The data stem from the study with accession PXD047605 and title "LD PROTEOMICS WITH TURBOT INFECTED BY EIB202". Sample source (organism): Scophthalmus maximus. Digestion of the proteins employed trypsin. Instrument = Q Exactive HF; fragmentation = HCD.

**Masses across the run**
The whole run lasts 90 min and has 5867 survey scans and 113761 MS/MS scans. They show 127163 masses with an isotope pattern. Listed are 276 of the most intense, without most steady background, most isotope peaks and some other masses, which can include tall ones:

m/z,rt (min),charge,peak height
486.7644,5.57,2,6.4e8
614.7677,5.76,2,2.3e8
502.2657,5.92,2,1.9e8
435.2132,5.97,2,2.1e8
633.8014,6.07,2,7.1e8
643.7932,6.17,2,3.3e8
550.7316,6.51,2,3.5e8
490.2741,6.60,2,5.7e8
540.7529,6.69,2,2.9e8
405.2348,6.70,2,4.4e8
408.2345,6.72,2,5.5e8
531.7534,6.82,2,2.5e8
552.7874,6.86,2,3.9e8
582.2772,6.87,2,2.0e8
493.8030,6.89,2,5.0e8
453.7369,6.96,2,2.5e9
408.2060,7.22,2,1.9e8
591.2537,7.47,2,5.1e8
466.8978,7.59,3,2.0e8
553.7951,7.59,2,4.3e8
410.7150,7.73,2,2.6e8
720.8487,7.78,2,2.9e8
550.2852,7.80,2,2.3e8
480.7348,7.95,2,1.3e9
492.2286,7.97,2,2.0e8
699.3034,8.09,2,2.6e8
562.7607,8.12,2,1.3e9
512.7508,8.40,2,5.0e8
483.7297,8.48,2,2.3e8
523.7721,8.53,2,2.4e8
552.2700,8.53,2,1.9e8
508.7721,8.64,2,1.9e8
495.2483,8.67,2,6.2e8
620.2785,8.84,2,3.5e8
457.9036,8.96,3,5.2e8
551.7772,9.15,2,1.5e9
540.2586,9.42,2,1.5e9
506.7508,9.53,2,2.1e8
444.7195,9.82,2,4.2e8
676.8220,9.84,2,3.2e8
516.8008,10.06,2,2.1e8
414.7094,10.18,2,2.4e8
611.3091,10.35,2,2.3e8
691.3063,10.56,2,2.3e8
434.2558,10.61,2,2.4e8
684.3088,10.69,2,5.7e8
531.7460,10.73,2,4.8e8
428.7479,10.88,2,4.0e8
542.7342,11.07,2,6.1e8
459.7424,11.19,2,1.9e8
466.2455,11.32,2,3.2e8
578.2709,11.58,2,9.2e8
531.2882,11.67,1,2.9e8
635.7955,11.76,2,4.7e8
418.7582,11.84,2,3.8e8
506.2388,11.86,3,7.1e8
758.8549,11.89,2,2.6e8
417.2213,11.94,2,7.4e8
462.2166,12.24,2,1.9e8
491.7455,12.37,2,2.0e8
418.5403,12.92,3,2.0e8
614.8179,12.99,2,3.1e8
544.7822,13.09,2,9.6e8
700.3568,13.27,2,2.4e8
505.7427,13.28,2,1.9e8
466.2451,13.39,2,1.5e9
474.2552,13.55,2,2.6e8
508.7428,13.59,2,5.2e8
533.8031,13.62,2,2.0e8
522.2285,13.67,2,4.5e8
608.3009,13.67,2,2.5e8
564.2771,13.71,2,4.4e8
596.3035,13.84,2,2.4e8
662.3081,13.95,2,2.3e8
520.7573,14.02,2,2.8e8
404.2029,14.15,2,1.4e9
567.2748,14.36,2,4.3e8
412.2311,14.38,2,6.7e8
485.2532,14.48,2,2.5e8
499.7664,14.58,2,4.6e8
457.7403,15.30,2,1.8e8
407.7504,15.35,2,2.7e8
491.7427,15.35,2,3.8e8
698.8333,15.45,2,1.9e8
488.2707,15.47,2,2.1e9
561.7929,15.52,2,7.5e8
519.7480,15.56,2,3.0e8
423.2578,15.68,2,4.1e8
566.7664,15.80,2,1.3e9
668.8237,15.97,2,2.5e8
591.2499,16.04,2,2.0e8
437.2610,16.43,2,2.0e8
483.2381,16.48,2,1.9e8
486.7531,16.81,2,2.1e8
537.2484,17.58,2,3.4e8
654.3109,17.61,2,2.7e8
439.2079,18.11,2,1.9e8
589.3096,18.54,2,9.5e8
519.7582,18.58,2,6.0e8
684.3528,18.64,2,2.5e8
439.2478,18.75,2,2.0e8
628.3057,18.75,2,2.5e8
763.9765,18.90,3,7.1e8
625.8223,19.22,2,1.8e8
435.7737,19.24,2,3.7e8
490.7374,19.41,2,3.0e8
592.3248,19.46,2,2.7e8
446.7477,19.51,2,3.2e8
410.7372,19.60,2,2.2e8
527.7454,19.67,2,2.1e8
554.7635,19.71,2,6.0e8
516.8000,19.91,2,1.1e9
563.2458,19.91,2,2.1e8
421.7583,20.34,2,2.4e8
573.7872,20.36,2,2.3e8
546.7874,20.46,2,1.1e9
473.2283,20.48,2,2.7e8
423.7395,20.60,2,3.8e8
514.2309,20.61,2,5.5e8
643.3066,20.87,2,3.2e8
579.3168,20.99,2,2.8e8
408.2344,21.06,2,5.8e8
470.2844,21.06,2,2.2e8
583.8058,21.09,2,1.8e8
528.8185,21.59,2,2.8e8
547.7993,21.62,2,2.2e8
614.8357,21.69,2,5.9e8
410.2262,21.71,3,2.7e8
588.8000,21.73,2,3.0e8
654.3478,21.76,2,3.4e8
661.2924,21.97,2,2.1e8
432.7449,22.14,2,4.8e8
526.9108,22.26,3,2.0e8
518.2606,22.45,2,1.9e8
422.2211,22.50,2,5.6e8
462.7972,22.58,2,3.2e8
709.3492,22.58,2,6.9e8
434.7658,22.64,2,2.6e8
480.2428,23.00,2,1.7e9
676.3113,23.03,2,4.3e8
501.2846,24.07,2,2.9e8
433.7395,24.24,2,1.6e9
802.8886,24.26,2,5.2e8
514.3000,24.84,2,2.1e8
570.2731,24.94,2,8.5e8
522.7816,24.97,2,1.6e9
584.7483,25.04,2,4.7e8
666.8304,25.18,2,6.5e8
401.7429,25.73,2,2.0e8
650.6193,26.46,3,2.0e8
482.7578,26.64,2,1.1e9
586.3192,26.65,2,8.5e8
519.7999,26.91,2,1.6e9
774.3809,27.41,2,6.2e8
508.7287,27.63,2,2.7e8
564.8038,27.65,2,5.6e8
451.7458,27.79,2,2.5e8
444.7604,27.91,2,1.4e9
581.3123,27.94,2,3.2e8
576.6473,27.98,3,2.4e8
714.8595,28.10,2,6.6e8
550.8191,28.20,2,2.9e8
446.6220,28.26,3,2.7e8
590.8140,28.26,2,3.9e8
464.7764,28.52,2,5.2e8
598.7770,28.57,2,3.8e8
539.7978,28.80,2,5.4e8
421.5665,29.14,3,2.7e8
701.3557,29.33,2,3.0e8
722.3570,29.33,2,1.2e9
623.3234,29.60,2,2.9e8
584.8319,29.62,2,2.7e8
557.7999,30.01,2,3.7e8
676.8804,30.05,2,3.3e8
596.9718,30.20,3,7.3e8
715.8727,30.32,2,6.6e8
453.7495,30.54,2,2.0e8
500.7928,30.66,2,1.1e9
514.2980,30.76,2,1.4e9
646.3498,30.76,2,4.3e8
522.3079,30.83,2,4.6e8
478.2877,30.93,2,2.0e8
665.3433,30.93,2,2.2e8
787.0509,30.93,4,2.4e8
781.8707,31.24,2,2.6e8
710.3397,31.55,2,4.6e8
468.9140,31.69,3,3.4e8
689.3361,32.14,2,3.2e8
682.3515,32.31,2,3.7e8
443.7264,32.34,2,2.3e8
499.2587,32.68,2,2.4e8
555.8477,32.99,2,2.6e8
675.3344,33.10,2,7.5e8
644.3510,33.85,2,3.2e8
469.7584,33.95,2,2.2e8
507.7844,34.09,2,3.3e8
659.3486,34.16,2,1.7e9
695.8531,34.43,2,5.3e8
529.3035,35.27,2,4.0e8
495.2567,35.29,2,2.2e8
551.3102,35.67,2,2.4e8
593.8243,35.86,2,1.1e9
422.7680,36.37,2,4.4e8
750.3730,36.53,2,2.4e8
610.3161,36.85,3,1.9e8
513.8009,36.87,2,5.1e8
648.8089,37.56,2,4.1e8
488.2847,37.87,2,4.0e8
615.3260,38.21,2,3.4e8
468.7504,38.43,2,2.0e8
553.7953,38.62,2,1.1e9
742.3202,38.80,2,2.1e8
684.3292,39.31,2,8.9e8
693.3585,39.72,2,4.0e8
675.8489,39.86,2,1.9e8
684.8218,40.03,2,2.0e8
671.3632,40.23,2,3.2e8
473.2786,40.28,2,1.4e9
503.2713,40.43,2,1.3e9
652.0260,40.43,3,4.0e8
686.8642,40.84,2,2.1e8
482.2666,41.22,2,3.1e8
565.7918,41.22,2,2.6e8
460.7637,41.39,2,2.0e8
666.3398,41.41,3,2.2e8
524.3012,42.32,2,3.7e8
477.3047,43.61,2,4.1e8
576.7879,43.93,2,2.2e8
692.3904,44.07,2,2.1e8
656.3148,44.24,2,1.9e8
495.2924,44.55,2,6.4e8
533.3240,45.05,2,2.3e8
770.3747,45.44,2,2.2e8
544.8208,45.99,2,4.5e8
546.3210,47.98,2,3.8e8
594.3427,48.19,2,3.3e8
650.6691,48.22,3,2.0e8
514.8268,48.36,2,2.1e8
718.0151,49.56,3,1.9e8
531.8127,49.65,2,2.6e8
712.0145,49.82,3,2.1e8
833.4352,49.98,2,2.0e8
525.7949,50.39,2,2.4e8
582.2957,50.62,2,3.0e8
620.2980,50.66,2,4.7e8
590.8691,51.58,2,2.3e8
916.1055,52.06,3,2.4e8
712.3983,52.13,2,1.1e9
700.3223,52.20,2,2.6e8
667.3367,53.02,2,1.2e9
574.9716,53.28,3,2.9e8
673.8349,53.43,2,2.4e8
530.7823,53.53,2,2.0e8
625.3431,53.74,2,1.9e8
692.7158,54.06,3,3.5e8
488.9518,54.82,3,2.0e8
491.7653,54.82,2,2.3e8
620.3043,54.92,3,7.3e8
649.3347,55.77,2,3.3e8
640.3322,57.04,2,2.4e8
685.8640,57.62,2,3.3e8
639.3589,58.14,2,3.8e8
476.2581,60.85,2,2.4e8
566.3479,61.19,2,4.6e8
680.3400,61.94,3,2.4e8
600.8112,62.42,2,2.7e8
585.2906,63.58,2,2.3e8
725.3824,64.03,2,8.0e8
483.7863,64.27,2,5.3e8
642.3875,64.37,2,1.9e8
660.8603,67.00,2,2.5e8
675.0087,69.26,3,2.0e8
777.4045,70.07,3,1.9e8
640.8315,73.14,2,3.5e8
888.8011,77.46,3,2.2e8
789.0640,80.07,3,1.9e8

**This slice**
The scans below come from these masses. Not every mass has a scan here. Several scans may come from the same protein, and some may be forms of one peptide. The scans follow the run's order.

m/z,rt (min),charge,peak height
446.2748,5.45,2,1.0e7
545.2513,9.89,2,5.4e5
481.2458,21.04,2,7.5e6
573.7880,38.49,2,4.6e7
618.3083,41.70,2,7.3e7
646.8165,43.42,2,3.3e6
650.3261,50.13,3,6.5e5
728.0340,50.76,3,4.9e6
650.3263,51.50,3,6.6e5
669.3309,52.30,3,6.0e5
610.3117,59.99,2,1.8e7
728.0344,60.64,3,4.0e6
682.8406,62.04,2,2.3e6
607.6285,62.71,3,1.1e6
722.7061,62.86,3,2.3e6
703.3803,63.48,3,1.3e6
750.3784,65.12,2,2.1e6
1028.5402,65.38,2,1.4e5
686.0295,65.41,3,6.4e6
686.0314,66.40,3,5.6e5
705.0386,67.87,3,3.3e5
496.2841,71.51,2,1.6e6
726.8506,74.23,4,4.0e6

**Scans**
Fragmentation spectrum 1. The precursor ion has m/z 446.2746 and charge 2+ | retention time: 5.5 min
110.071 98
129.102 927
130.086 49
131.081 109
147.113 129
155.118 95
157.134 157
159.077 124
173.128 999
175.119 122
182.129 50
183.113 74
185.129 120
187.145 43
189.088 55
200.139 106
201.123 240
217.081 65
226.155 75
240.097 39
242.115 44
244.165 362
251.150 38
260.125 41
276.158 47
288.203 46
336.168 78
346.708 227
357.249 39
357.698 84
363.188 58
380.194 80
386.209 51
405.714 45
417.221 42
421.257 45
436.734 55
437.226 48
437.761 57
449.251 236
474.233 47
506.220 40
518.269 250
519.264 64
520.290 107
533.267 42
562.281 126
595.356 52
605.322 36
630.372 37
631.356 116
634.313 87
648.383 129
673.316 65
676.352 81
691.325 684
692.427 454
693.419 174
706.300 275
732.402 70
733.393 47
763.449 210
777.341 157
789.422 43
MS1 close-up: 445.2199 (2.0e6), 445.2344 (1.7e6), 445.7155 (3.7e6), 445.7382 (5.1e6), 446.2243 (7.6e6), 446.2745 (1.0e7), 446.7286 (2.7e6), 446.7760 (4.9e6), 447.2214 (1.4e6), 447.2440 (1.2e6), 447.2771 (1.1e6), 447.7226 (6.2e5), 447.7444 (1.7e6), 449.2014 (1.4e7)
Annotated peaks:
immonium H: 110.071
y1-H2O: 129.102
y1-NH3: 130.086
y1: 147.113
b2-H2O: 182.129
b2-NH3: 183.113
b2: 200.139
y2-H2O: 226.155
y2: 244.165
internal PTH: 336.168
y6²⁺: 346.708
y3: 357.249
precursor-NH3²⁺: 437.761
internal PTHL: 449.251
b5-NH3: 518.269
y5: 595.356
b6-H2O: 630.372
b6-NH3: 631.356
b6: 648.383
y7: 763.449
Best candidate: KAPTHLPK
Reliability: very strong
Source protein: phosphoenolpyruvate carboxykinase (GTP) (T1RKJ4)

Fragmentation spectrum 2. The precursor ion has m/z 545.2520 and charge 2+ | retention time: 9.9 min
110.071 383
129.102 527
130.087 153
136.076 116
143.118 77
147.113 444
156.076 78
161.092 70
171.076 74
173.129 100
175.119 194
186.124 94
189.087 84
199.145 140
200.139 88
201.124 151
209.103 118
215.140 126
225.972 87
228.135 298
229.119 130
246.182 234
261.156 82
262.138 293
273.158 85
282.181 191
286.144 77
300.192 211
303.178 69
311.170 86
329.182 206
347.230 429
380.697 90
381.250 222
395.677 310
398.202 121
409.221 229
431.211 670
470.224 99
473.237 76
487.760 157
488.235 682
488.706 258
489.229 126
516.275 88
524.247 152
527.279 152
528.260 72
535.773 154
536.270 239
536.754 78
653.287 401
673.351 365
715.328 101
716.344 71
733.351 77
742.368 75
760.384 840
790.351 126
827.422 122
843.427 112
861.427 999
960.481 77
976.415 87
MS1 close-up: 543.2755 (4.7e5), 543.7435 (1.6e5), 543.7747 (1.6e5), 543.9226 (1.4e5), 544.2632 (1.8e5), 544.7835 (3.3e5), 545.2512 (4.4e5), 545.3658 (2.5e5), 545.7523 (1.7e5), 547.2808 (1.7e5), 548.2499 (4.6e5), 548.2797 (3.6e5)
Annotated peaks: no ion series assigned
Best candidate: not identified

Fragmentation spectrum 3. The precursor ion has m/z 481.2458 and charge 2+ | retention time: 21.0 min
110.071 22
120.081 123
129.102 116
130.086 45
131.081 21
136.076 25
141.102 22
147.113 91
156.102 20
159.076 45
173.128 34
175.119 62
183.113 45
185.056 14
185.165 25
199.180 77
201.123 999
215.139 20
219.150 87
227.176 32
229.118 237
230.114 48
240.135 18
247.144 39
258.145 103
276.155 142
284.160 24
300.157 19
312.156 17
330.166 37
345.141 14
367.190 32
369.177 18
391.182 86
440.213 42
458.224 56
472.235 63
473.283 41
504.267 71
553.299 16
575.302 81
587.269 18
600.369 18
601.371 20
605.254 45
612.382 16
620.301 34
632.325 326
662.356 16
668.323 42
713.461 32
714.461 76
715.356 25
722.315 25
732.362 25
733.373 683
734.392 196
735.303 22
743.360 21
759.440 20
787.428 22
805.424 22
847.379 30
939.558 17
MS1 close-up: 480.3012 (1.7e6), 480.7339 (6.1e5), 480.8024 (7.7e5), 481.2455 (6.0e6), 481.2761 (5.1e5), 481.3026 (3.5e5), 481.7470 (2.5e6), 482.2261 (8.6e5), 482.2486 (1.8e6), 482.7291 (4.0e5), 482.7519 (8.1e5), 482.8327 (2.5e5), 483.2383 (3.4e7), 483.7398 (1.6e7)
Annotated peaks:
y1-H2O: 129.102
y1-NH3: 130.086
internal TG-CO: 131.081
y1: 147.113
internal TG: 159.076
a2: 201.123
internal LT: 215.139
b2: 229.118
internal TGA: 230.114
y2-H2O: 258.145
y2: 276.155
internal ALD: 300.157
b3-H2O: 312.156
b3: 330.166
y7²⁺: 367.190
b4-H2O: 369.177
y3: 391.182
b5-H2O: 440.213
b5: 458.224
precursor-H2O²⁺: 472.235
y4: 504.267
b6-H2O: 553.299
y5: 575.302
y6: 632.325
b7-H2O: 668.323
y7-H2O: 715.356
y7: 733.373
Best candidate: DLTGALDEK
Reliability: very strong
Source protein: Putative ADP-ribosylation factor-like protein 8A-like isoform 2 (LOC118316546, A0A2U9C075)

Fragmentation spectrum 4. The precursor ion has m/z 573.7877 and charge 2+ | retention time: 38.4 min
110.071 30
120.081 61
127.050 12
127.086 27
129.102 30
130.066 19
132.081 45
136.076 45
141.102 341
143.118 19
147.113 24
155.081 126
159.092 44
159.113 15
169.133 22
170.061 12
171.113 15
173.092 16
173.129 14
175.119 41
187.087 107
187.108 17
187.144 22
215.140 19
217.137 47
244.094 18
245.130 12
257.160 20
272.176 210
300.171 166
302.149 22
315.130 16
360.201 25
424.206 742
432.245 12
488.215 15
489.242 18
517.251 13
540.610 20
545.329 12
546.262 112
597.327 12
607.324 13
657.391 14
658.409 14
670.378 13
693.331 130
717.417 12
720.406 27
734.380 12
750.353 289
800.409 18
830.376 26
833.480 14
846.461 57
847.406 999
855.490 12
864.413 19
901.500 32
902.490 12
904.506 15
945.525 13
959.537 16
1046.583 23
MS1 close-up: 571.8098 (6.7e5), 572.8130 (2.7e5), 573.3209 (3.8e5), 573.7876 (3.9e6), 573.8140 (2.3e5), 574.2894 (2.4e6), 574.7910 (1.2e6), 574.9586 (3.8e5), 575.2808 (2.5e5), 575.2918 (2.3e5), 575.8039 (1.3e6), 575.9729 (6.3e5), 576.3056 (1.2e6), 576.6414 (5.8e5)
Annotated peaks:
immonium F: 120.081
internal PG-CO: 127.086
internal PG: 155.081
immonium W: 159.092
y1: 175.119
internal EN: 244.094
a2: 272.176
b2: 300.171
internal PGF: 302.149
internal ENA: 315.130
y3: 360.201
y8²⁺: 424.206
internal PGFGE: 488.215
y4: 489.242
y9²⁺: 517.251
y5: 546.262
y6: 693.331
y7: 750.353
y8-NH3: 830.376
y8: 847.406
Best candidate: LWPGFGENAR
Reliability: very strong
Source protein: phosphoenolpyruvate carboxykinase (GTP) (T1RKJ4)

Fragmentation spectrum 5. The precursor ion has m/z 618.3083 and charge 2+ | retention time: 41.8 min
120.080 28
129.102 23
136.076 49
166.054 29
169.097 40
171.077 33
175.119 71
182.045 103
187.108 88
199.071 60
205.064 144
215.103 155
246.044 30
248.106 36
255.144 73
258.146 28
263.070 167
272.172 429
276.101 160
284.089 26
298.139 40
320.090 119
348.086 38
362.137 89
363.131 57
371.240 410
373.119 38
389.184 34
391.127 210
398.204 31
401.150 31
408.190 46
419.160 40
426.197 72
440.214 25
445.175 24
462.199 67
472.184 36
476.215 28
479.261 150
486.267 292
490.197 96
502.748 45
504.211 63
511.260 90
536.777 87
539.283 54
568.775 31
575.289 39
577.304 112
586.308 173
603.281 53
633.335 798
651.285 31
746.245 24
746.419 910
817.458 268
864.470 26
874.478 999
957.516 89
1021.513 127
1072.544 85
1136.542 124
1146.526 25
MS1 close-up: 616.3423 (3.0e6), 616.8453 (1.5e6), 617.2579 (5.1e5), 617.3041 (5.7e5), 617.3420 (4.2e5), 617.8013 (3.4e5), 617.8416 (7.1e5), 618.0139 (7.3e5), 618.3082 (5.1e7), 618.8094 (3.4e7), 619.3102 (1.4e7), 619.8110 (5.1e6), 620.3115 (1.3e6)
Annotated peaks:
immonium F: 120.080
y1: 175.119
a2: 187.108
internal M(ox)G: 205.064
b2: 215.103
y2-NH3: 255.144
internal DM(ox): 263.070
y2: 272.172
internal M(ox)GA: 276.101
b3-CH4SO: 298.139
internal DM(ox)G: 320.090
b3: 362.137
y3: 371.240
internal M(ox)GAL: 389.184
internal DM(ox)GA: 391.127
b4-H2O: 401.150
b4: 419.160
b5-CH4SO: 426.197
a5: 462.199
b5-H2O: 472.184
y9-CH4SO²⁺: 479.261
y4: 486.267
b5: 490.197
y9-NH3²⁺: 502.748
y9²⁺: 511.260
y10-CH4SO²⁺: 536.777
b6-CH4SO: 539.283
y10²⁺: 568.775
a6: 575.289
precursor-CH4SO²⁺: 586.308
b6: 603.281
y5: 633.335
y6: 746.419
y7: 817.458
y8: 874.478
y9-CH4SO: 957.516
y9: 1021.513
y10-CH4SO: 1072.544
y10: 1136.542
Best candidate: VDM(ox)GALFDVPR
Reliability: very strong
Source protein: phosphoenolpyruvate carboxykinase (GTP) (T1RKJ4)

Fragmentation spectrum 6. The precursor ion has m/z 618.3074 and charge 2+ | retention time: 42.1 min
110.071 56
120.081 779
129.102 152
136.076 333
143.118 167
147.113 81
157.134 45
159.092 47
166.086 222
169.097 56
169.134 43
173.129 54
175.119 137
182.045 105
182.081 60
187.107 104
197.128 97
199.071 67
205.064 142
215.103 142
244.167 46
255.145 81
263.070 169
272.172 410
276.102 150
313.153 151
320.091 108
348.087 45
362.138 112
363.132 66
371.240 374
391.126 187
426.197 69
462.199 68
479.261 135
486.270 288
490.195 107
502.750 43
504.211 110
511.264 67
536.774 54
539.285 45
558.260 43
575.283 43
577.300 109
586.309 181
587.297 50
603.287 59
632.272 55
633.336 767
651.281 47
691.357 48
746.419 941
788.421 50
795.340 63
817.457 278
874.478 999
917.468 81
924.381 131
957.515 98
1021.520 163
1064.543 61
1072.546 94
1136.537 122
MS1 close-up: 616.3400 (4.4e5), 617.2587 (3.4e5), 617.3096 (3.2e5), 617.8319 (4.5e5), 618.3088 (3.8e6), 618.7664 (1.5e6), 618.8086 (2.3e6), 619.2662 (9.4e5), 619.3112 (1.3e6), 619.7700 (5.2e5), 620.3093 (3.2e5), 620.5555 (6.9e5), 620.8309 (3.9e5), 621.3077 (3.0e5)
Same precursor as scan 5 and at about the same time. Shared peaks include scan 5's y4, y5, y6, y7, y8, y9, y9²⁺ and y10.
Annotated peaks:
immonium F: 120.081
internal VP-CO: 169.134
y1: 175.119
a2: 187.107
internal VP: 197.128
internal M(ox)G: 205.064
b2: 215.103
y2-NH3: 255.145
internal DM(ox): 263.070
y2: 272.172
internal M(ox)GA: 276.102
internal DM(ox)G: 320.091
b3: 362.138
y3: 371.240
internal DM(ox)GA: 391.126
b5-CH4SO: 426.197
a5: 462.199
y9-CH4SO²⁺: 479.261
y4: 486.270
b5: 490.195
y9-NH3²⁺: 502.750
y9²⁺: 511.264
b6-CH4SO: 539.285
a6: 575.283
precursor-CH4SO²⁺: 586.309
b6: 603.287
y5: 633.336
y6: 746.419
y7: 817.457
y8: 874.478
y9-CH4SO: 957.515
y9: 1021.520
y10-CH4SO: 1072.546
y10: 1136.537
Best candidate: VDM(ox)GALFDVPR
Reliability: very strong
Source protein: phosphoenolpyruvate carboxykinase (GTP) (T1RKJ4)

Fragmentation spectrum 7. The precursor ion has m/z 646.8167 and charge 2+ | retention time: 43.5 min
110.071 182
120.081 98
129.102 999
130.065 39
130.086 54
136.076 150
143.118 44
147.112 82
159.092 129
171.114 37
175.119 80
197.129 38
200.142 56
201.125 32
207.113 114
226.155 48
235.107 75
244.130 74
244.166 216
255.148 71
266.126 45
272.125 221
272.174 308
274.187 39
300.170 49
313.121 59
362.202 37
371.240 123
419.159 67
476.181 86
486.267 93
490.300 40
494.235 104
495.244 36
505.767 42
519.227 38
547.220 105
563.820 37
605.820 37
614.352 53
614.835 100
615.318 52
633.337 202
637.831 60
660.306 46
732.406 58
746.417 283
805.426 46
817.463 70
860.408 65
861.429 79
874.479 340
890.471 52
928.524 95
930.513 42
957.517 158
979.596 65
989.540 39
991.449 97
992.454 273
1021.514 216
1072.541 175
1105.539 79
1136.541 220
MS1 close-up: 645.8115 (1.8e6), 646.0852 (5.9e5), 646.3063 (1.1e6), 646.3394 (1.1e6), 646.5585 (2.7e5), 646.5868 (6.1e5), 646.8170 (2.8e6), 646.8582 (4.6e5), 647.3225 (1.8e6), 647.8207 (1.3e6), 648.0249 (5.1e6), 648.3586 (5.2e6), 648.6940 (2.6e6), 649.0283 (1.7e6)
Against scan 5, this peptide measures about 57.02 Da heavier. Shared peaks include that scan's y3, y4, y5, y6, y7, y8, y9 and y10. Moved by the same mass: that scan's b2 to 272.125, b3 to 419.159, b4 to 476.181, b5 to 547.220, b6 to 660.306.
Annotated peaks:
immonium F: 120.081
a1: 129.102
y1: 175.119
internal VP: 197.129
a2: 244.130
y2-NH3: 255.148
b2: 272.125
y2: 272.174
y3: 371.240
b3: 419.159
b4: 476.181
y4: 486.267
a5: 519.227
b5: 547.220
y5-H2O: 615.318
y5: 633.337
b6: 660.306
y6: 746.417
y7: 817.463
y8: 874.479
y9-CH4SO: 957.517
y9: 1021.514
y10-CH4SO: 1072.541
y10: 1136.541
Best candidate: (cam)-VDM(ox)GALFDVPR
Reliability: strong
Source protein: phosphoenolpyruvate carboxykinase (GTP) (T1RKJ4)

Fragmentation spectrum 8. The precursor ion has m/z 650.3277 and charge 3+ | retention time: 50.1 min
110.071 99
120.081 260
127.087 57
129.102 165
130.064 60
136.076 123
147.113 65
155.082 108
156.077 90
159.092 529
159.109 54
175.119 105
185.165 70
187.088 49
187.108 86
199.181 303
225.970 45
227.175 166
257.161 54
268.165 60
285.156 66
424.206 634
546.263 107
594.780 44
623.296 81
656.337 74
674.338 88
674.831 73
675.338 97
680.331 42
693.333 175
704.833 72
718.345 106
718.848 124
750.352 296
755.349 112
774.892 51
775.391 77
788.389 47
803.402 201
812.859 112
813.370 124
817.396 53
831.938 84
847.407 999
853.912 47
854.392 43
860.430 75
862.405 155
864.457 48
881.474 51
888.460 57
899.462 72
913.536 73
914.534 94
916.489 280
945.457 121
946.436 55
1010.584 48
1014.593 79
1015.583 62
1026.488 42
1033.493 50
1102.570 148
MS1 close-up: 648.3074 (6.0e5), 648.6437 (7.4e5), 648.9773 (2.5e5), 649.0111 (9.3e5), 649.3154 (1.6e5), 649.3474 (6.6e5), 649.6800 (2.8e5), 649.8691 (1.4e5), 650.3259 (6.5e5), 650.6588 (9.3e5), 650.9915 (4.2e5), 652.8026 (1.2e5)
Relative to scan 4, this peptide measures about 802.40 Da heavier. Shared peaks include scan 4's y1, y5, y6, y7, y8 and y8²⁺. Moved by the same mass: scan 4's b2 to 1102.570 (b10 here).
Annotated peaks:
immonium F: 120.081
internal PG-CO: 127.087
internal PG: 155.082
immonium W: 159.092
y1: 175.119
y8²⁺: 424.206
y5: 546.263
b7: 656.337
y6: 693.333
y7: 750.352
b8: 803.402
y8: 847.407
y16²⁺: 853.912
b9-NH3: 899.462
b9: 916.489
y9: 1033.493
b10: 1102.570
Best candidate: KNPSTGAFLWPGFGENAR
Reliability: very strong
Source protein: phosphoenolpyruvate carboxykinase (GTP) (T1RKJ4)

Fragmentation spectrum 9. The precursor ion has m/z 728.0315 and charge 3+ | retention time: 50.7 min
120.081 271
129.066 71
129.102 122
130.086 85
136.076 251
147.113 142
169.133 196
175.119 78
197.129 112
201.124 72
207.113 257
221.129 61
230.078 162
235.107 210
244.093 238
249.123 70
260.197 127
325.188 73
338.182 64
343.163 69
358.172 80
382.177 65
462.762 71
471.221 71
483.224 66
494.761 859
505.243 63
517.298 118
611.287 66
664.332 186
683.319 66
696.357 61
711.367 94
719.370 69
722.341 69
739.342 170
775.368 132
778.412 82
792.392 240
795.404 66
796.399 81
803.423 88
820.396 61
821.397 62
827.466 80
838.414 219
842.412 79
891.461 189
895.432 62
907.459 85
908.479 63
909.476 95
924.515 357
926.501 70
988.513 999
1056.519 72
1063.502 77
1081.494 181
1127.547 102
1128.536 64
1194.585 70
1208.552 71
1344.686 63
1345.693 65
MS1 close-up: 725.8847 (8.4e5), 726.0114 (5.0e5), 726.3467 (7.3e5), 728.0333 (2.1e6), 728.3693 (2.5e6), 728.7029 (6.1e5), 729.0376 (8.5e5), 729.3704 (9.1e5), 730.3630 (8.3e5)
Annotated peaks: no ion series assigned
Best candidate: unknown

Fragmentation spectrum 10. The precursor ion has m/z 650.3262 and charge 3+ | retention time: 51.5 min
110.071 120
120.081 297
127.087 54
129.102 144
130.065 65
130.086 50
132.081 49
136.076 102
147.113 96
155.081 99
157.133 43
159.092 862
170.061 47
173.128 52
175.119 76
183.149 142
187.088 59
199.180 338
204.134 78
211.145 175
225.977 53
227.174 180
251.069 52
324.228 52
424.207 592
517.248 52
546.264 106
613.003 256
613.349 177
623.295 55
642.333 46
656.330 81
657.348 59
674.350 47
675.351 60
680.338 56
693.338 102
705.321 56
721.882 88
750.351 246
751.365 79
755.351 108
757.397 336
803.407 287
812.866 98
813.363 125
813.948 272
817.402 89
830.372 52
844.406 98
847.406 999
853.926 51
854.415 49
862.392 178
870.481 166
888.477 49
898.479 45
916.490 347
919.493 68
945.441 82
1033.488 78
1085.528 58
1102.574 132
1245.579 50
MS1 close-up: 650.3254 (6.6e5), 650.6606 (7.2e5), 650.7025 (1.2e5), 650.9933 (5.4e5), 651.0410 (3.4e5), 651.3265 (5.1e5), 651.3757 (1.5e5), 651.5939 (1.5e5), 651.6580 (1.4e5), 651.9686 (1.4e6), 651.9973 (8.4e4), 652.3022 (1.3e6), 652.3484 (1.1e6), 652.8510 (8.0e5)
The same precursor as scan 8. The peaks in common include that scan's y1, y5, y6, y7, y8, y8²⁺, y9 and y16²⁺.
Annotated peaks:
immonium F: 120.081
internal PG-CO: 127.087
internal PG: 155.081
immonium W: 159.092
y1: 175.119
y8²⁺: 424.207
y9²⁺: 517.248
y5: 546.264
b7: 656.330
y6: 693.338
y7: 750.351
b8: 803.407
y8-NH3: 830.372
y8: 847.406
y16²⁺: 853.926
b9-H2O: 898.479
b9: 916.490
y9: 1033.488
b10: 1102.574
Best candidate: KNPSTGAFLWPGFGENAR
Reliability: very strong
Source protein: phosphoenolpyruvate carboxykinase (GTP) (T1RKJ4)

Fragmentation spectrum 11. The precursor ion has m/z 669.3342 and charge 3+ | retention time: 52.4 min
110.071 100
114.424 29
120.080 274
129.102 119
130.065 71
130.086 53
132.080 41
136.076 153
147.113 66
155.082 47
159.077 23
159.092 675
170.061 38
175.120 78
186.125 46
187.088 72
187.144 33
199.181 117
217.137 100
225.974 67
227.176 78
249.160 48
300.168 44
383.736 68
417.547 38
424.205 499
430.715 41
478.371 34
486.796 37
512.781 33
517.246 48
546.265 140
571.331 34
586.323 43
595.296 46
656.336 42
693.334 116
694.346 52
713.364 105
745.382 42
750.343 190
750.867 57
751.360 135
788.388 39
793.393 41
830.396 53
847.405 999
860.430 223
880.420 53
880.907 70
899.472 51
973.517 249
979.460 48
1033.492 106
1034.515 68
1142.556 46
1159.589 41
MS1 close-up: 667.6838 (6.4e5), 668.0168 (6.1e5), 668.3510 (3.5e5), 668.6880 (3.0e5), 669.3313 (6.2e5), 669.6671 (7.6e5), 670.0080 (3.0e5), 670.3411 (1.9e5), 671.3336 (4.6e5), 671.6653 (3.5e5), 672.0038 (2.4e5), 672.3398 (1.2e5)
Annotated peaks:
immonium F: 120.080
internal PG: 155.082
internal TG: 159.077
immonium W: 159.092
y1: 175.120
b2: 300.168
y8²⁺: 424.205
b8²⁺: 430.715
y9²⁺: 517.246
y5: 546.265
y6: 693.334
b7: 713.364
y7: 750.343
b14-NH3²⁺: 750.867
y8: 847.405
b8: 860.430
b16²⁺: 880.907
b9: 973.517
y9: 1033.492
b10-NH3: 1142.556
b10: 1159.589
Best candidate: K(cam)NPSTGAFLWPGFGENAR
Reliability: weak
Could also be: (cam)-KNPSTGAFLWPGFGENAR [very weak]
Positional isomers that this scan does not fully resolve.
Source protein: phosphoenolpyruvate carboxykinase (GTP) (T1RKJ4), if the peptide is right

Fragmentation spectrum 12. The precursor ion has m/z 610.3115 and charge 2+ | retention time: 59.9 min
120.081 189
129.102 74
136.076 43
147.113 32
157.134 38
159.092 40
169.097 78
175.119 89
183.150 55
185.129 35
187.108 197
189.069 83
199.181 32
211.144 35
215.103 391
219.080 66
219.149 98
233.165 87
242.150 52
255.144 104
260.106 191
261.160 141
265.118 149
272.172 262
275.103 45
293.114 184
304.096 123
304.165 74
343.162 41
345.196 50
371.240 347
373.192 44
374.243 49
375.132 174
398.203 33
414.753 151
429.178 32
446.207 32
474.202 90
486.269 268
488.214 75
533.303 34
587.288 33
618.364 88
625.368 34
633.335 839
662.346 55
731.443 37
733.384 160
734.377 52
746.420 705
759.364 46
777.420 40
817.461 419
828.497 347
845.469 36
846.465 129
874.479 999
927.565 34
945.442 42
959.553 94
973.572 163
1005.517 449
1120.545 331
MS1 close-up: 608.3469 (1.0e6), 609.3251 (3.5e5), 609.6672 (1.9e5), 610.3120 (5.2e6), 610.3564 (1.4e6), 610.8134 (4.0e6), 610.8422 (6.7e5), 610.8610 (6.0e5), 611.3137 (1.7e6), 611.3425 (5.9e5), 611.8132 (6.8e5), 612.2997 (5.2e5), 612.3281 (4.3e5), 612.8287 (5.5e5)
Relative to scan 6, the neutral mass is about 15.99 Da lighter. The peaks in common include scan 6's y1, y2, y3, y4, y5, y6, y7 and y8. Shifted by that mass: scan 6's b5 to 474.202, b6 to 587.288, y9 to 1005.517, y10 to 1120.545.
Annotated peaks:
immonium F: 120.081
internal AL-CO: 157.134
y1: 175.119
internal AL: 185.129
a2: 187.108
internal MG: 189.069
b2: 215.103
internal LF-CO: 233.165
internal GAL: 242.150
y2-NH3: 255.144
internal MGA: 260.106
internal LF: 261.160
y2: 272.172
internal DMG: 304.096
y3: 371.240
internal MGAL: 373.192
internal DMGA: 375.132
a5: 446.207
b5: 474.202
y4: 486.269
b6: 587.288
y5: 633.335
y6: 746.420
y7: 817.461
y8: 874.479
y9: 1005.517
y10: 1120.545
Best candidate: VDMGALFDVPR
Reliability: very strong
Source protein: phosphoenolpyruvate carboxykinase (GTP) (T1RKJ4)

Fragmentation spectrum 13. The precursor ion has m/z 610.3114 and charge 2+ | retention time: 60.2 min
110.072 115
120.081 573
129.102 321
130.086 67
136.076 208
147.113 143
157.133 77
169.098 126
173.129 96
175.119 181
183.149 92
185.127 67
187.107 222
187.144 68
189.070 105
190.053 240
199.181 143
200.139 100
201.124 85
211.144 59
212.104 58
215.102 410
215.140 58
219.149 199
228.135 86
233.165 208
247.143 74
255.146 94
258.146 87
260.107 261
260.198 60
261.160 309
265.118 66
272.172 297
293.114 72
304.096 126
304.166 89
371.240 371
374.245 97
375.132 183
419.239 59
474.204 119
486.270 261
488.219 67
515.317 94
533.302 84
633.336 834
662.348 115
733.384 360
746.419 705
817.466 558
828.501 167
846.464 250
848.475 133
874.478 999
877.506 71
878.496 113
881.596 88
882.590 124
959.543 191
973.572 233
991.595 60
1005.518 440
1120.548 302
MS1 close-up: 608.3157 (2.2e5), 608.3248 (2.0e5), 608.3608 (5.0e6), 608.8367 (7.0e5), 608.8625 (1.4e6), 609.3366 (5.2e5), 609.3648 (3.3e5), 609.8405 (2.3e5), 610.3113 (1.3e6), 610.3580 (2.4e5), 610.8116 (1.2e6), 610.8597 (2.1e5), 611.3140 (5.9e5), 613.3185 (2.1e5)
The same precursor as scan 12 and at about the same time. Shared peaks include scan 12's y2, y3, y4, y5, y6, y8, y9 and y10.
Annotated peaks:
immonium F: 120.081
internal AL-CO: 157.133
y1: 175.119
internal AL: 185.127
a2: 187.107
internal MG: 189.070
b2: 215.102
internal LF-CO: 233.165
y2-NH3: 255.146
internal MGA: 260.107
internal LF: 261.160
y2: 272.172
internal DMG: 304.096
y3: 371.240
internal DMGA: 375.132
b5: 474.204
y4: 486.270
y5: 633.336
y6: 746.419
y8: 874.478
y9: 1005.518
y10: 1120.548
Best candidate: VDMGALFDVPR
Reliability: very strong
Source protein: phosphoenolpyruvate carboxykinase (GTP) (T1RKJ4)

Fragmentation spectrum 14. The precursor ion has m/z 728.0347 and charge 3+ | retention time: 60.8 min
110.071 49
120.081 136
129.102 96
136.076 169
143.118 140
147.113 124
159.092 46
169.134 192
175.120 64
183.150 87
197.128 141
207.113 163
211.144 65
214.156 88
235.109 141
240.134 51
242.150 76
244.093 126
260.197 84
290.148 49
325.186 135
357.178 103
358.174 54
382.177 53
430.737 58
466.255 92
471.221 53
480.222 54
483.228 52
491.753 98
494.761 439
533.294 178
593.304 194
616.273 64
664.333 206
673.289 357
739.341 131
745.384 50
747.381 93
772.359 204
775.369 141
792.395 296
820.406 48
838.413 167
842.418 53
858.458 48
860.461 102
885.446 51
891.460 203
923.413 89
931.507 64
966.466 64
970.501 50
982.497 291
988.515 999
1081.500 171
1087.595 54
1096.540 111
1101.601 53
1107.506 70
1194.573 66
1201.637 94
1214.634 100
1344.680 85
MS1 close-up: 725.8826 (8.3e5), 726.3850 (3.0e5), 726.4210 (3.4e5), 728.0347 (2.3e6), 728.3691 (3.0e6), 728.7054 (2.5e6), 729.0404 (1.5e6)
Annotated peaks: no ion series assigned
Best candidate: not identified

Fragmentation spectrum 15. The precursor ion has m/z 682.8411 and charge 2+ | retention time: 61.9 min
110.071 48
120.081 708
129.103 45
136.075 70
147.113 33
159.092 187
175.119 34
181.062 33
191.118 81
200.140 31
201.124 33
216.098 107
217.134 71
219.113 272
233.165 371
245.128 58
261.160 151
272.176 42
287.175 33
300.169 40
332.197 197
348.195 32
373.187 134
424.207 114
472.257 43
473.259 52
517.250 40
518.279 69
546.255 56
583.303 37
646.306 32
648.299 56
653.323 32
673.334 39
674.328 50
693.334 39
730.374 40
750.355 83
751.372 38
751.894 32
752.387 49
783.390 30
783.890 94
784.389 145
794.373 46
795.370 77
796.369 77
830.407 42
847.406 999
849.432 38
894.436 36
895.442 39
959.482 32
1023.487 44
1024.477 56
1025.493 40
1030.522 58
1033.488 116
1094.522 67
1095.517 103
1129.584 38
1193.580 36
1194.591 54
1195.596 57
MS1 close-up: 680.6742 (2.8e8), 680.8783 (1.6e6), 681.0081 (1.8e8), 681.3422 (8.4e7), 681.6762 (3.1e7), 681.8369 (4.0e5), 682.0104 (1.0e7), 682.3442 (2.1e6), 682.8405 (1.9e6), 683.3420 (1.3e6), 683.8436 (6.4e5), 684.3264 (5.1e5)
Against scan 4, the neutral mass is about 218.11 Da heavier. Shared peaks include scan 4's y1, y6, y7, y8, y8²⁺ and y9²⁺. Moved by the same mass: scan 4's b2 to 518.279 (b4 here).
Annotated peaks:
immonium F: 120.081
immonium W: 159.092
y1: 175.119
a2: 191.118
b2: 219.113
internal FL-CO: 233.165
internal FL: 261.160
internal LW-CO: 272.176
internal LW: 300.169
b3: 332.197
y8²⁺: 424.207
y9²⁺: 517.250
b4: 518.279
precursor-NH3²⁺: 674.328
y6: 693.334
y7: 750.355
y8: 847.406
y9: 1033.488
Best candidate: AFLWPGFGENAR
Reliability: very strong
Source protein: phosphoenolpyruvate carboxykinase (GTP) (T1RKJ4)

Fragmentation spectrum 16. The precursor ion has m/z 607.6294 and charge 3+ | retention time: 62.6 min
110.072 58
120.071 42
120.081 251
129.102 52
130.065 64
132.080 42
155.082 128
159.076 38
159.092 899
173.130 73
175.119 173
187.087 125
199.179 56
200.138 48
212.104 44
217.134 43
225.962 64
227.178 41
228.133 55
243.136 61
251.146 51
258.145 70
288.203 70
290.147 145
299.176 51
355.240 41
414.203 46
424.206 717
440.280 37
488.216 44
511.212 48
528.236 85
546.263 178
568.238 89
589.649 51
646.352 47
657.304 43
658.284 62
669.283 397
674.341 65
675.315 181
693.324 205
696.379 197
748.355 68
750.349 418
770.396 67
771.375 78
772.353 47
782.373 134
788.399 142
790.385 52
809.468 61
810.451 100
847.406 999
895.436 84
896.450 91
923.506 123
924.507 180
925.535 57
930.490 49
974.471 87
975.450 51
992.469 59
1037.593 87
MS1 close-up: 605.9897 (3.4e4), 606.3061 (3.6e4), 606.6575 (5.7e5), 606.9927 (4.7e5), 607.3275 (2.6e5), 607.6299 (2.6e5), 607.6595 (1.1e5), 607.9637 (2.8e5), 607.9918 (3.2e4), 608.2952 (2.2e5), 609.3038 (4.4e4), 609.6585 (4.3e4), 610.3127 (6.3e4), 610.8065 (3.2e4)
Compared with scan 10, this peptide measures about 128.09 Da lighter. Shared peaks include that scan's y1, y5, y6, y7, y8 and y8²⁺. Shifted by that mass: scan 10's b7 to 528.236 (b6 here), b8 to 675.315 (b7 here), b9 to 788.399 (b8 here), b10 to 974.471 (b9 here).
Annotated peaks:
immonium F: 120.081
internal PG: 155.082
internal TG: 159.076
immonium W: 159.092
y1: 175.119
b2: 212.104
y8²⁺: 424.206
internal PGFGE: 488.216
b6-NH3: 511.212
b6: 528.236
y5: 546.263
b7-H2O: 657.304
b7-NH3: 658.284
b7: 675.315
y6: 693.324
y7: 750.349
b8-H2O: 770.396
b8-NH3: 771.375
b8: 788.399
y8: 847.406
b9: 974.471
Best candidate: NPSTGAFLWPGFGENAR
Reliability: very strong
Source protein: phosphoenolpyruvate carboxykinase (GTP) (T1RKJ4)
Probable co-eluting peptide: FGHLGLAINLITYDDR [z=3] - y2 290.147, y4 568.238, y5 669.283, b7 696.379, b8 809.468, b9 923.506

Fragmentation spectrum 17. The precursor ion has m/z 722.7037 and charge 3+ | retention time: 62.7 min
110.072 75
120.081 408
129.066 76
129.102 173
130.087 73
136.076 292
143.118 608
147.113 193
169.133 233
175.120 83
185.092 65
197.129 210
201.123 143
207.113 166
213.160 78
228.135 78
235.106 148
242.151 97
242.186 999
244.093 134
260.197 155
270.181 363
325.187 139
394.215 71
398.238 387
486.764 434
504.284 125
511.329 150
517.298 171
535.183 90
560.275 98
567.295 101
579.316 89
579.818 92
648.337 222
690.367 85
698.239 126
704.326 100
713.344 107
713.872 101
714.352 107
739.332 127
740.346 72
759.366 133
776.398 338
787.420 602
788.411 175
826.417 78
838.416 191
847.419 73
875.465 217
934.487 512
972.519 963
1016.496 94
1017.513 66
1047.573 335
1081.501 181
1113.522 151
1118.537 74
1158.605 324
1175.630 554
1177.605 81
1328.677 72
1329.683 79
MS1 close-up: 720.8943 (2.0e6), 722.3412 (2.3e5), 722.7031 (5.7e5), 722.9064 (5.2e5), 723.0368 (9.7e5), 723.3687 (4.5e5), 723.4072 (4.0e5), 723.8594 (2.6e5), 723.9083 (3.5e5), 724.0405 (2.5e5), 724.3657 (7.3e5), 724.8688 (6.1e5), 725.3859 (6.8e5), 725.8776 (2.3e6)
Annotated peaks:
immonium F: 120.081
y1-H2O: 129.102
y1-NH3: 130.087
immonium Y: 136.076
y1: 147.113
a2: 207.113
internal VGA: 228.135
b2: 235.106
y2-H2O: 242.186
internal GAD: 244.093
y2: 260.197
internal PVQ: 325.187
y9²⁺: 486.764
y5: 517.298
y6: 648.337
b6: 739.332
y7-NH3: 759.366
y7: 776.398
b7: 838.416
y8: 875.465
y9: 972.519
b10: 1081.501
y13: 1328.677
y13 M+1: 1329.683
Best candidate: AYFTQQVGADLPVQMGAELK
Reliability: very strong
Source protein: phosphoenolpyruvate carboxykinase (GTP) (T1RKJ4)

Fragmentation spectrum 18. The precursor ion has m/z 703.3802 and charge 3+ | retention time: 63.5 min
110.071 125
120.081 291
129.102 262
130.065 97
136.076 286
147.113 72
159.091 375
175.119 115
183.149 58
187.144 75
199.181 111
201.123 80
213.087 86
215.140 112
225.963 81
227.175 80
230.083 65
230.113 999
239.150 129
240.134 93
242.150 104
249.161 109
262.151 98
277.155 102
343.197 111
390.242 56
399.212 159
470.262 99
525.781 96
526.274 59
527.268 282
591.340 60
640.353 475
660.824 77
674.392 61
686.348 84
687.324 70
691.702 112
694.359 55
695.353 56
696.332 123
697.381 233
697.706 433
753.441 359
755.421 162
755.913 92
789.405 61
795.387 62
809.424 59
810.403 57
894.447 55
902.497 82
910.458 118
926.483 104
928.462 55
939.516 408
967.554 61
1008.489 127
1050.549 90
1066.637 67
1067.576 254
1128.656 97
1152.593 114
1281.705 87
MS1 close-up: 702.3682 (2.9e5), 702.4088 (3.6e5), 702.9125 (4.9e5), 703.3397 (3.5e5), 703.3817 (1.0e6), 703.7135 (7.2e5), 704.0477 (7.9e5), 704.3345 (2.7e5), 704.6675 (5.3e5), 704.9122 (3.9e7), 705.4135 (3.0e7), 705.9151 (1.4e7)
Annotated peaks:
immonium H: 110.071
b2-H2O²⁺: 120.081
immonium W: 159.091
y1: 175.119
internal IT-CO: 187.144
internal LI-CO: 199.181
internal IT: 215.140
internal LI: 227.175
b2-H2O: 239.150
b2-NH3: 240.134
internal LQ: 242.150
y2: 262.151
internal TLQ: 343.197
y3: 399.212
y7²⁺: 470.262
y8-NH3²⁺: 525.781
y4: 527.268
y5: 640.353
b6-H2O: 696.332
precursor-H2O³⁺: 697.381
precursor-NH3³⁺: 697.706
y6: 753.441
b7-NH3: 810.403
b8-H2O: 910.458
y15²⁺: 926.483
y7: 939.516
y8-NH3: 1050.549
y8: 1067.576
b10-NH3: 1152.593
y10: 1281.705
Best candidate: QKDNIDITLQWLIQHSR
Reliability: very strong
Source protein: Putative ADP-ribosylation factor-like protein 8A-like isoform 2 (LOC118316546, A0A2U9C075)

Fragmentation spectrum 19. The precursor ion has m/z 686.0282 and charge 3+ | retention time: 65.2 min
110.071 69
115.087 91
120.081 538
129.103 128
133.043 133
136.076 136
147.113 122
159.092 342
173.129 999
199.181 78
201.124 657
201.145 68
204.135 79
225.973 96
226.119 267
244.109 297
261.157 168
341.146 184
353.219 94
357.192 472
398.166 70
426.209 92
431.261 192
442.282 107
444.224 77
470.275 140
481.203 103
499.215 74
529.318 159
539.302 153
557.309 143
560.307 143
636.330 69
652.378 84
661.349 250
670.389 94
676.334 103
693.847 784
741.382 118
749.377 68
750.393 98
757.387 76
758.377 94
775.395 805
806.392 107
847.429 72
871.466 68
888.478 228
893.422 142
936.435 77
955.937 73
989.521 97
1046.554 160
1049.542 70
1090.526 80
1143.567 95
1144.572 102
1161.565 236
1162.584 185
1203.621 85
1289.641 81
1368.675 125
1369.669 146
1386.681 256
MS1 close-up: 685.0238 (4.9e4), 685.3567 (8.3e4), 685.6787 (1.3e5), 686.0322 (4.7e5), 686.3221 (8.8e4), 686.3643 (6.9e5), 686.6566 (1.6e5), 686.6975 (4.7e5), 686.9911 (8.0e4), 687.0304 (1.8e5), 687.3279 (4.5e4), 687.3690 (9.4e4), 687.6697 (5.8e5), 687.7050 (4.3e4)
Annotated peaks:
y1-H2O: 129.103
y1: 147.113
immonium W: 159.092
a2: 173.129
b2: 201.124
y2: 204.135
internal PQ: 226.119
internal GW: 244.109
y3: 261.157
internal PQD: 341.146
b4-H2O: 353.219
internal IGW: 357.192
internal PQDG: 398.166
y5: 431.261
internal IIGW: 470.275
internal PQDGT: 499.215
a5: 529.318
b5-H2O: 539.302
b5: 557.309
y6: 560.307
b6-H2O: 652.378
y7: 661.349
b6: 670.389
y14²⁺: 693.847
y15-H2O²⁺: 741.382
y15²⁺: 750.393
y8-H2O: 757.387
y8-NH3: 758.377
y8: 775.395
y9-NH3: 871.466
y9: 888.478
y10: 989.521
y11: 1046.554
b10-H2O: 1049.542
y12-H2O: 1143.567
y12-H2O M+1: 1144.572
y12: 1161.565
y13: 1289.641
y14-H2O: 1368.675
y14-NH3: 1369.669
y14: 1386.681
Best candidate: SIIGWLPQDGTINTEGLGGK
Reliability: very strong
Source protein: phosphoenolpyruvate carboxykinase (GTP) (T1RKJ4)

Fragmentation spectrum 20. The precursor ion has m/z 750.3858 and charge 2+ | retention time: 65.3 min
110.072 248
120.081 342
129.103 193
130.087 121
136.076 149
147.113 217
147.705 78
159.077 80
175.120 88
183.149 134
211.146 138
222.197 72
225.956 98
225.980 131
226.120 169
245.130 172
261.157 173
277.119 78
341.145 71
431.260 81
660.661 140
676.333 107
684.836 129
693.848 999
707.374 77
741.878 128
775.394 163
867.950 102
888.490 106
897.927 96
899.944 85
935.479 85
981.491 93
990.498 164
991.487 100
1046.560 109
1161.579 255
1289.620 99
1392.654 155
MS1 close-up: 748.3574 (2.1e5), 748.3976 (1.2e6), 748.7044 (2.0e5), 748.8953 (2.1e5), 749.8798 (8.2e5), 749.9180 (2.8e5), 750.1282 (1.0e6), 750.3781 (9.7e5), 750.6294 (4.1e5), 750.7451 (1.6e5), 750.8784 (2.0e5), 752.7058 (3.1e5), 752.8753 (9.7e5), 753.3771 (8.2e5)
Against scan 19, this peptide measures about 556.31 Da lighter. Shared peaks include scan 19's y3, y5, y8, y9, y11, y12, y13 and y14²⁺.
Annotated peaks:
y1-H2O: 129.103
y1-NH3: 130.087
y1: 147.113
internal GT: 159.077
a2: 183.149
b2: 211.146
internal PQ: 226.120
y3: 261.157
internal PQD: 341.145
y5: 431.260
y14-H2O²⁺: 684.836
y14²⁺: 693.848
b7-H2O: 707.374
precursor-NH3²⁺: 741.878
y8: 775.394
y9: 888.490
y11: 1046.560
y12: 1161.579
y13: 1289.620
Best candidate: LPQDGTINTEGLGGK
Reliability: very strong
Source protein: phosphoenolpyruvate carboxykinase (GTP) (T1RKJ4)

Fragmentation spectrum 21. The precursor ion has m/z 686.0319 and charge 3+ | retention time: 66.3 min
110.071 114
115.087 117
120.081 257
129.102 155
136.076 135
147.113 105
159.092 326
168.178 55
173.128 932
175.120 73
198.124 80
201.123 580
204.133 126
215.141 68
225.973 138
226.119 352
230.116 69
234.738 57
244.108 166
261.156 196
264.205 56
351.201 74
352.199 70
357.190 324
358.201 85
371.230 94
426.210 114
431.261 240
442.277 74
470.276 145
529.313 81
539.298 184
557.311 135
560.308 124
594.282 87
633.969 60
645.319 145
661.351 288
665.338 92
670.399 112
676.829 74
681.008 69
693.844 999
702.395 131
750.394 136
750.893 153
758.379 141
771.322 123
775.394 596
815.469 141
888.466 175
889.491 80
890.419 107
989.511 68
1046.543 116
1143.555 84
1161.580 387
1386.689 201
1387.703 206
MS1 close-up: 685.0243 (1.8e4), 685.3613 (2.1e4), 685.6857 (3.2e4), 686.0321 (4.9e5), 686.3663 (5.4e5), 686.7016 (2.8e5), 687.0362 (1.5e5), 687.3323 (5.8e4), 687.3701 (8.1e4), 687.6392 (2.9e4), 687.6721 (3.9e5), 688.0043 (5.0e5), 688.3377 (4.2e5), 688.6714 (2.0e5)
The same precursor as scan 19. Recurring here: that scan's y8, y9, y10, y11, y12, y14, y14²⁺ and y15²⁺.
Annotated peaks:
y1-H2O: 129.102
y1: 147.113
immonium W: 159.092
a2: 173.128
internal PQ-CO: 198.124
b2: 201.123
y2: 204.133
internal TI: 215.141
internal PQ: 226.119
internal GW: 244.108
y3: 261.156
internal IGW: 357.190
b4: 371.230
y5: 431.261
internal IIGW: 470.276
a5: 529.313
b5-H2O: 539.298
b5: 557.311
y6: 560.308
y13²⁺: 645.319
y7: 661.351
b6: 670.399
y14²⁺: 693.844
y15²⁺: 750.394
y15²⁺ M+1: 750.893
y8-NH3: 758.379
y8: 775.394
y9: 888.466
y10: 989.511
y11: 1046.543
y12-H2O: 1143.555
y12: 1161.580
y14: 1386.689
y14 M+1: 1387.703
Best candidate: SIIGWLPQDGTINTEGLGGK
Reliability: very strong
Source protein: phosphoenolpyruvate carboxykinase (GTP) (T1RKJ4)

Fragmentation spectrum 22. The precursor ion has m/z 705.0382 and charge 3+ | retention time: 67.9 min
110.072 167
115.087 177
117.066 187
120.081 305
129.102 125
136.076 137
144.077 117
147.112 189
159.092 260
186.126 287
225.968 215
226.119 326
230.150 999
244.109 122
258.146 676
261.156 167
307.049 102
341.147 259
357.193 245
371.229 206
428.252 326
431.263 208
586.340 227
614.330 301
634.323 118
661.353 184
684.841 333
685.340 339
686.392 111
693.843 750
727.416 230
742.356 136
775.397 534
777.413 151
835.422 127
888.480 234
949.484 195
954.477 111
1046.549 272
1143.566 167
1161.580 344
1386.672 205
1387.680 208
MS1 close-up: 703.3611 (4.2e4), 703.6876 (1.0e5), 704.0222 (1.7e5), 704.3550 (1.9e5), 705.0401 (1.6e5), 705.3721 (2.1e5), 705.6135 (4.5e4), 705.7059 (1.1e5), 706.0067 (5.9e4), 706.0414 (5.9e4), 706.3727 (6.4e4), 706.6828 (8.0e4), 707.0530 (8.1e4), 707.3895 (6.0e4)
Relative to scan 21, this peptide measures about 57.02 Da heavier. Shared peaks include that scan's y3, y5, y7, y8, y9, y11, y12 and y14²⁺. Shifted by that mass: scan 21's b2 to 258.146, b4 to 428.252, b5 to 614.330, b6 to 727.416.
Annotated peaks:
a1: 117.066
y1-H2O: 129.102
y1: 147.112
immonium W: 159.092
y2-H2O: 186.126
internal PQ: 226.119
a2: 230.150
internal GW: 244.109
b2: 258.146
y3: 261.156
internal PQD: 341.147
internal IGW: 357.193
b3: 371.229
b4: 428.252
y5: 431.263
a5: 586.340
b5: 614.330
y7: 661.353
y14-H2O²⁺: 684.841
y14-NH3²⁺: 685.340
y14²⁺: 693.843
b6: 727.416
y8: 775.397
y9: 888.480
y11: 1046.549
y12-H2O: 1143.566
y12: 1161.580
Best candidate: (cam)-SIIGWLPQDGTINTEGLGGK
Reliability: moderate
Source protein: phosphoenolpyruvate carboxykinase (GTP) (T1RKJ4), if the peptide is right

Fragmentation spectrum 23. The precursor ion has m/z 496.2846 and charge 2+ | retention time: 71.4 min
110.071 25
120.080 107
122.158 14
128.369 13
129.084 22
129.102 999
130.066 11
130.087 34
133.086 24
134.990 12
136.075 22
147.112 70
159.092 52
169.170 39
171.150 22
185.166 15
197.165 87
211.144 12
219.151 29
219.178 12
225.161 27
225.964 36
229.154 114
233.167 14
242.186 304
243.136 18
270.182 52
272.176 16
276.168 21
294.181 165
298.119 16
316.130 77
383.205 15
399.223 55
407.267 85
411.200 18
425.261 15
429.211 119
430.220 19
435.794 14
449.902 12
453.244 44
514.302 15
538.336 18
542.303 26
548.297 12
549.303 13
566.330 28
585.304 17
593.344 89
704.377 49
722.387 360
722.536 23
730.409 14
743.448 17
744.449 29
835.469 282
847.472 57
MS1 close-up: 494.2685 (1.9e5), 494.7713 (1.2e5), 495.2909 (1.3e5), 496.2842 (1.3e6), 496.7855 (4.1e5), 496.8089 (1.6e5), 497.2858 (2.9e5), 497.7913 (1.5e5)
Annotated peaks:
immonium F: 120.080
a1: 129.102
y1-NH3: 130.087
y1: 147.112
immonium W: 159.092
a2: 242.186
internal LE: 243.136
b2: 270.182
y2-H2O: 276.168
y2: 294.181
internal EW-H2O: 298.119
internal EW: 316.130
b3: 399.223
y3: 407.267
internal LEW-H2O: 411.200
internal LEW: 429.211
b4: 585.304
y4: 593.344
y5-H2O: 704.377
y5: 722.387
y6: 835.469
Best candidate: (cam)-VLEWIFK
Reliability: strong
Source protein: phosphoenolpyruvate carboxykinase (GTP) (T1RKJ4)

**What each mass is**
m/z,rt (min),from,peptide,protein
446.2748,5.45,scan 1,KAPTHLPK,phosphoenolpyruvate carboxykinase (GTP) (T1RKJ4)
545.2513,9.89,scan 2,not assigned,-
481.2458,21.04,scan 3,DLTGALDEK,Putative ADP-ribosylation factor-like protein 8A-like isoform 2 (A0A2U9C075)
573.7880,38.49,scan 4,LWPGFGENAR,phosphoenolpyruvate carboxykinase (GTP) (T1RKJ4)
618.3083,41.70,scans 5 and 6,VDM(ox)GALFDVPR,phosphoenolpyruvate carboxykinase (GTP) (T1RKJ4)
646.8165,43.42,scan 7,(cam)-VDM(ox)GALFDVPR,phosphoenolpyruvate carboxykinase (GTP) (T1RKJ4)
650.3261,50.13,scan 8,KNPSTGAFLWPGFGENAR,phosphoenolpyruvate carboxykinase (GTP) (T1RKJ4)
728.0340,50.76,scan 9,not assigned,-
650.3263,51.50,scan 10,KNPSTGAFLWPGFGENAR,phosphoenolpyruvate carboxykinase (GTP) (T1RKJ4)
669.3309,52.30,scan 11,K(cam)NPSTGAFLWPGFGENAR (only a guess),"phosphoenolpyruvate carboxykinase (GTP) (T1RKJ4), if the peptide is right"
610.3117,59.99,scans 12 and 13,VDMGALFDVPR,phosphoenolpyruvate carboxykinase (GTP) (T1RKJ4)
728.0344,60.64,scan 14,not assigned,-
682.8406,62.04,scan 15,AFLWPGFGENAR,phosphoenolpyruvate carboxykinase (GTP) (T1RKJ4)
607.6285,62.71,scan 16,NPSTGAFLWPGFGENAR,phosphoenolpyruvate carboxykinase (GTP) (T1RKJ4)
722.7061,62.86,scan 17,AYFTQQVGADLPVQMGAELK,phosphoenolpyruvate carboxykinase (GTP) (T1RKJ4)
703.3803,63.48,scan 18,QKDNIDITLQWLIQHSR,Putative ADP-ribosylation factor-like protein 8A-like isoform 2 (A0A2U9C075)
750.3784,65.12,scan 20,LPQDGTINTEGLGGK,phosphoenolpyruvate carboxykinase (GTP) (T1RKJ4)
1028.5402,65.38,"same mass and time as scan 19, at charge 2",SIIGWLPQDGTINTEGLGGK,phosphoenolpyruvate carboxykinase (GTP) (T1RKJ4)
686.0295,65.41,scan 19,SIIGWLPQDGTINTEGLGGK,phosphoenolpyruvate carboxykinase (GTP) (T1RKJ4)
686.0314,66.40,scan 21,SIIGWLPQDGTINTEGLGGK,phosphoenolpyruvate carboxykinase (GTP) (T1RKJ4)
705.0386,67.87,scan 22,(cam)-SIIGWLPQDGTINTEGLGGK (uncertain),"phosphoenolpyruvate carboxykinase (GTP) (T1RKJ4), if the peptide is right"
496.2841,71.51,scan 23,(cam)-VLEWIFK,phosphoenolpyruvate carboxykinase (GTP) (T1RKJ4)
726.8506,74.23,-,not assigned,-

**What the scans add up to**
- Scans 1, 4, 5, 6, 7, 8, 10, 12, 13, 15, 16, 17, 19, 20, 21 and 23: 10 peptides of phosphoenolpyruvate carboxykinase (GTP) (T1RKJ4). These scans cover residues 512-519, 528-552, 566-596 and 608-627 of its 635 residues. Scans 11 and 22 may belong here too.
- Scans 3 and 18: 2 peptides of Putative ADP-ribosylation factor-like protein 8A-like isoform 2 (LOC118316546, A0A2U9C075). These scans cover residues 133-141 and 166-182 of its 187 residues.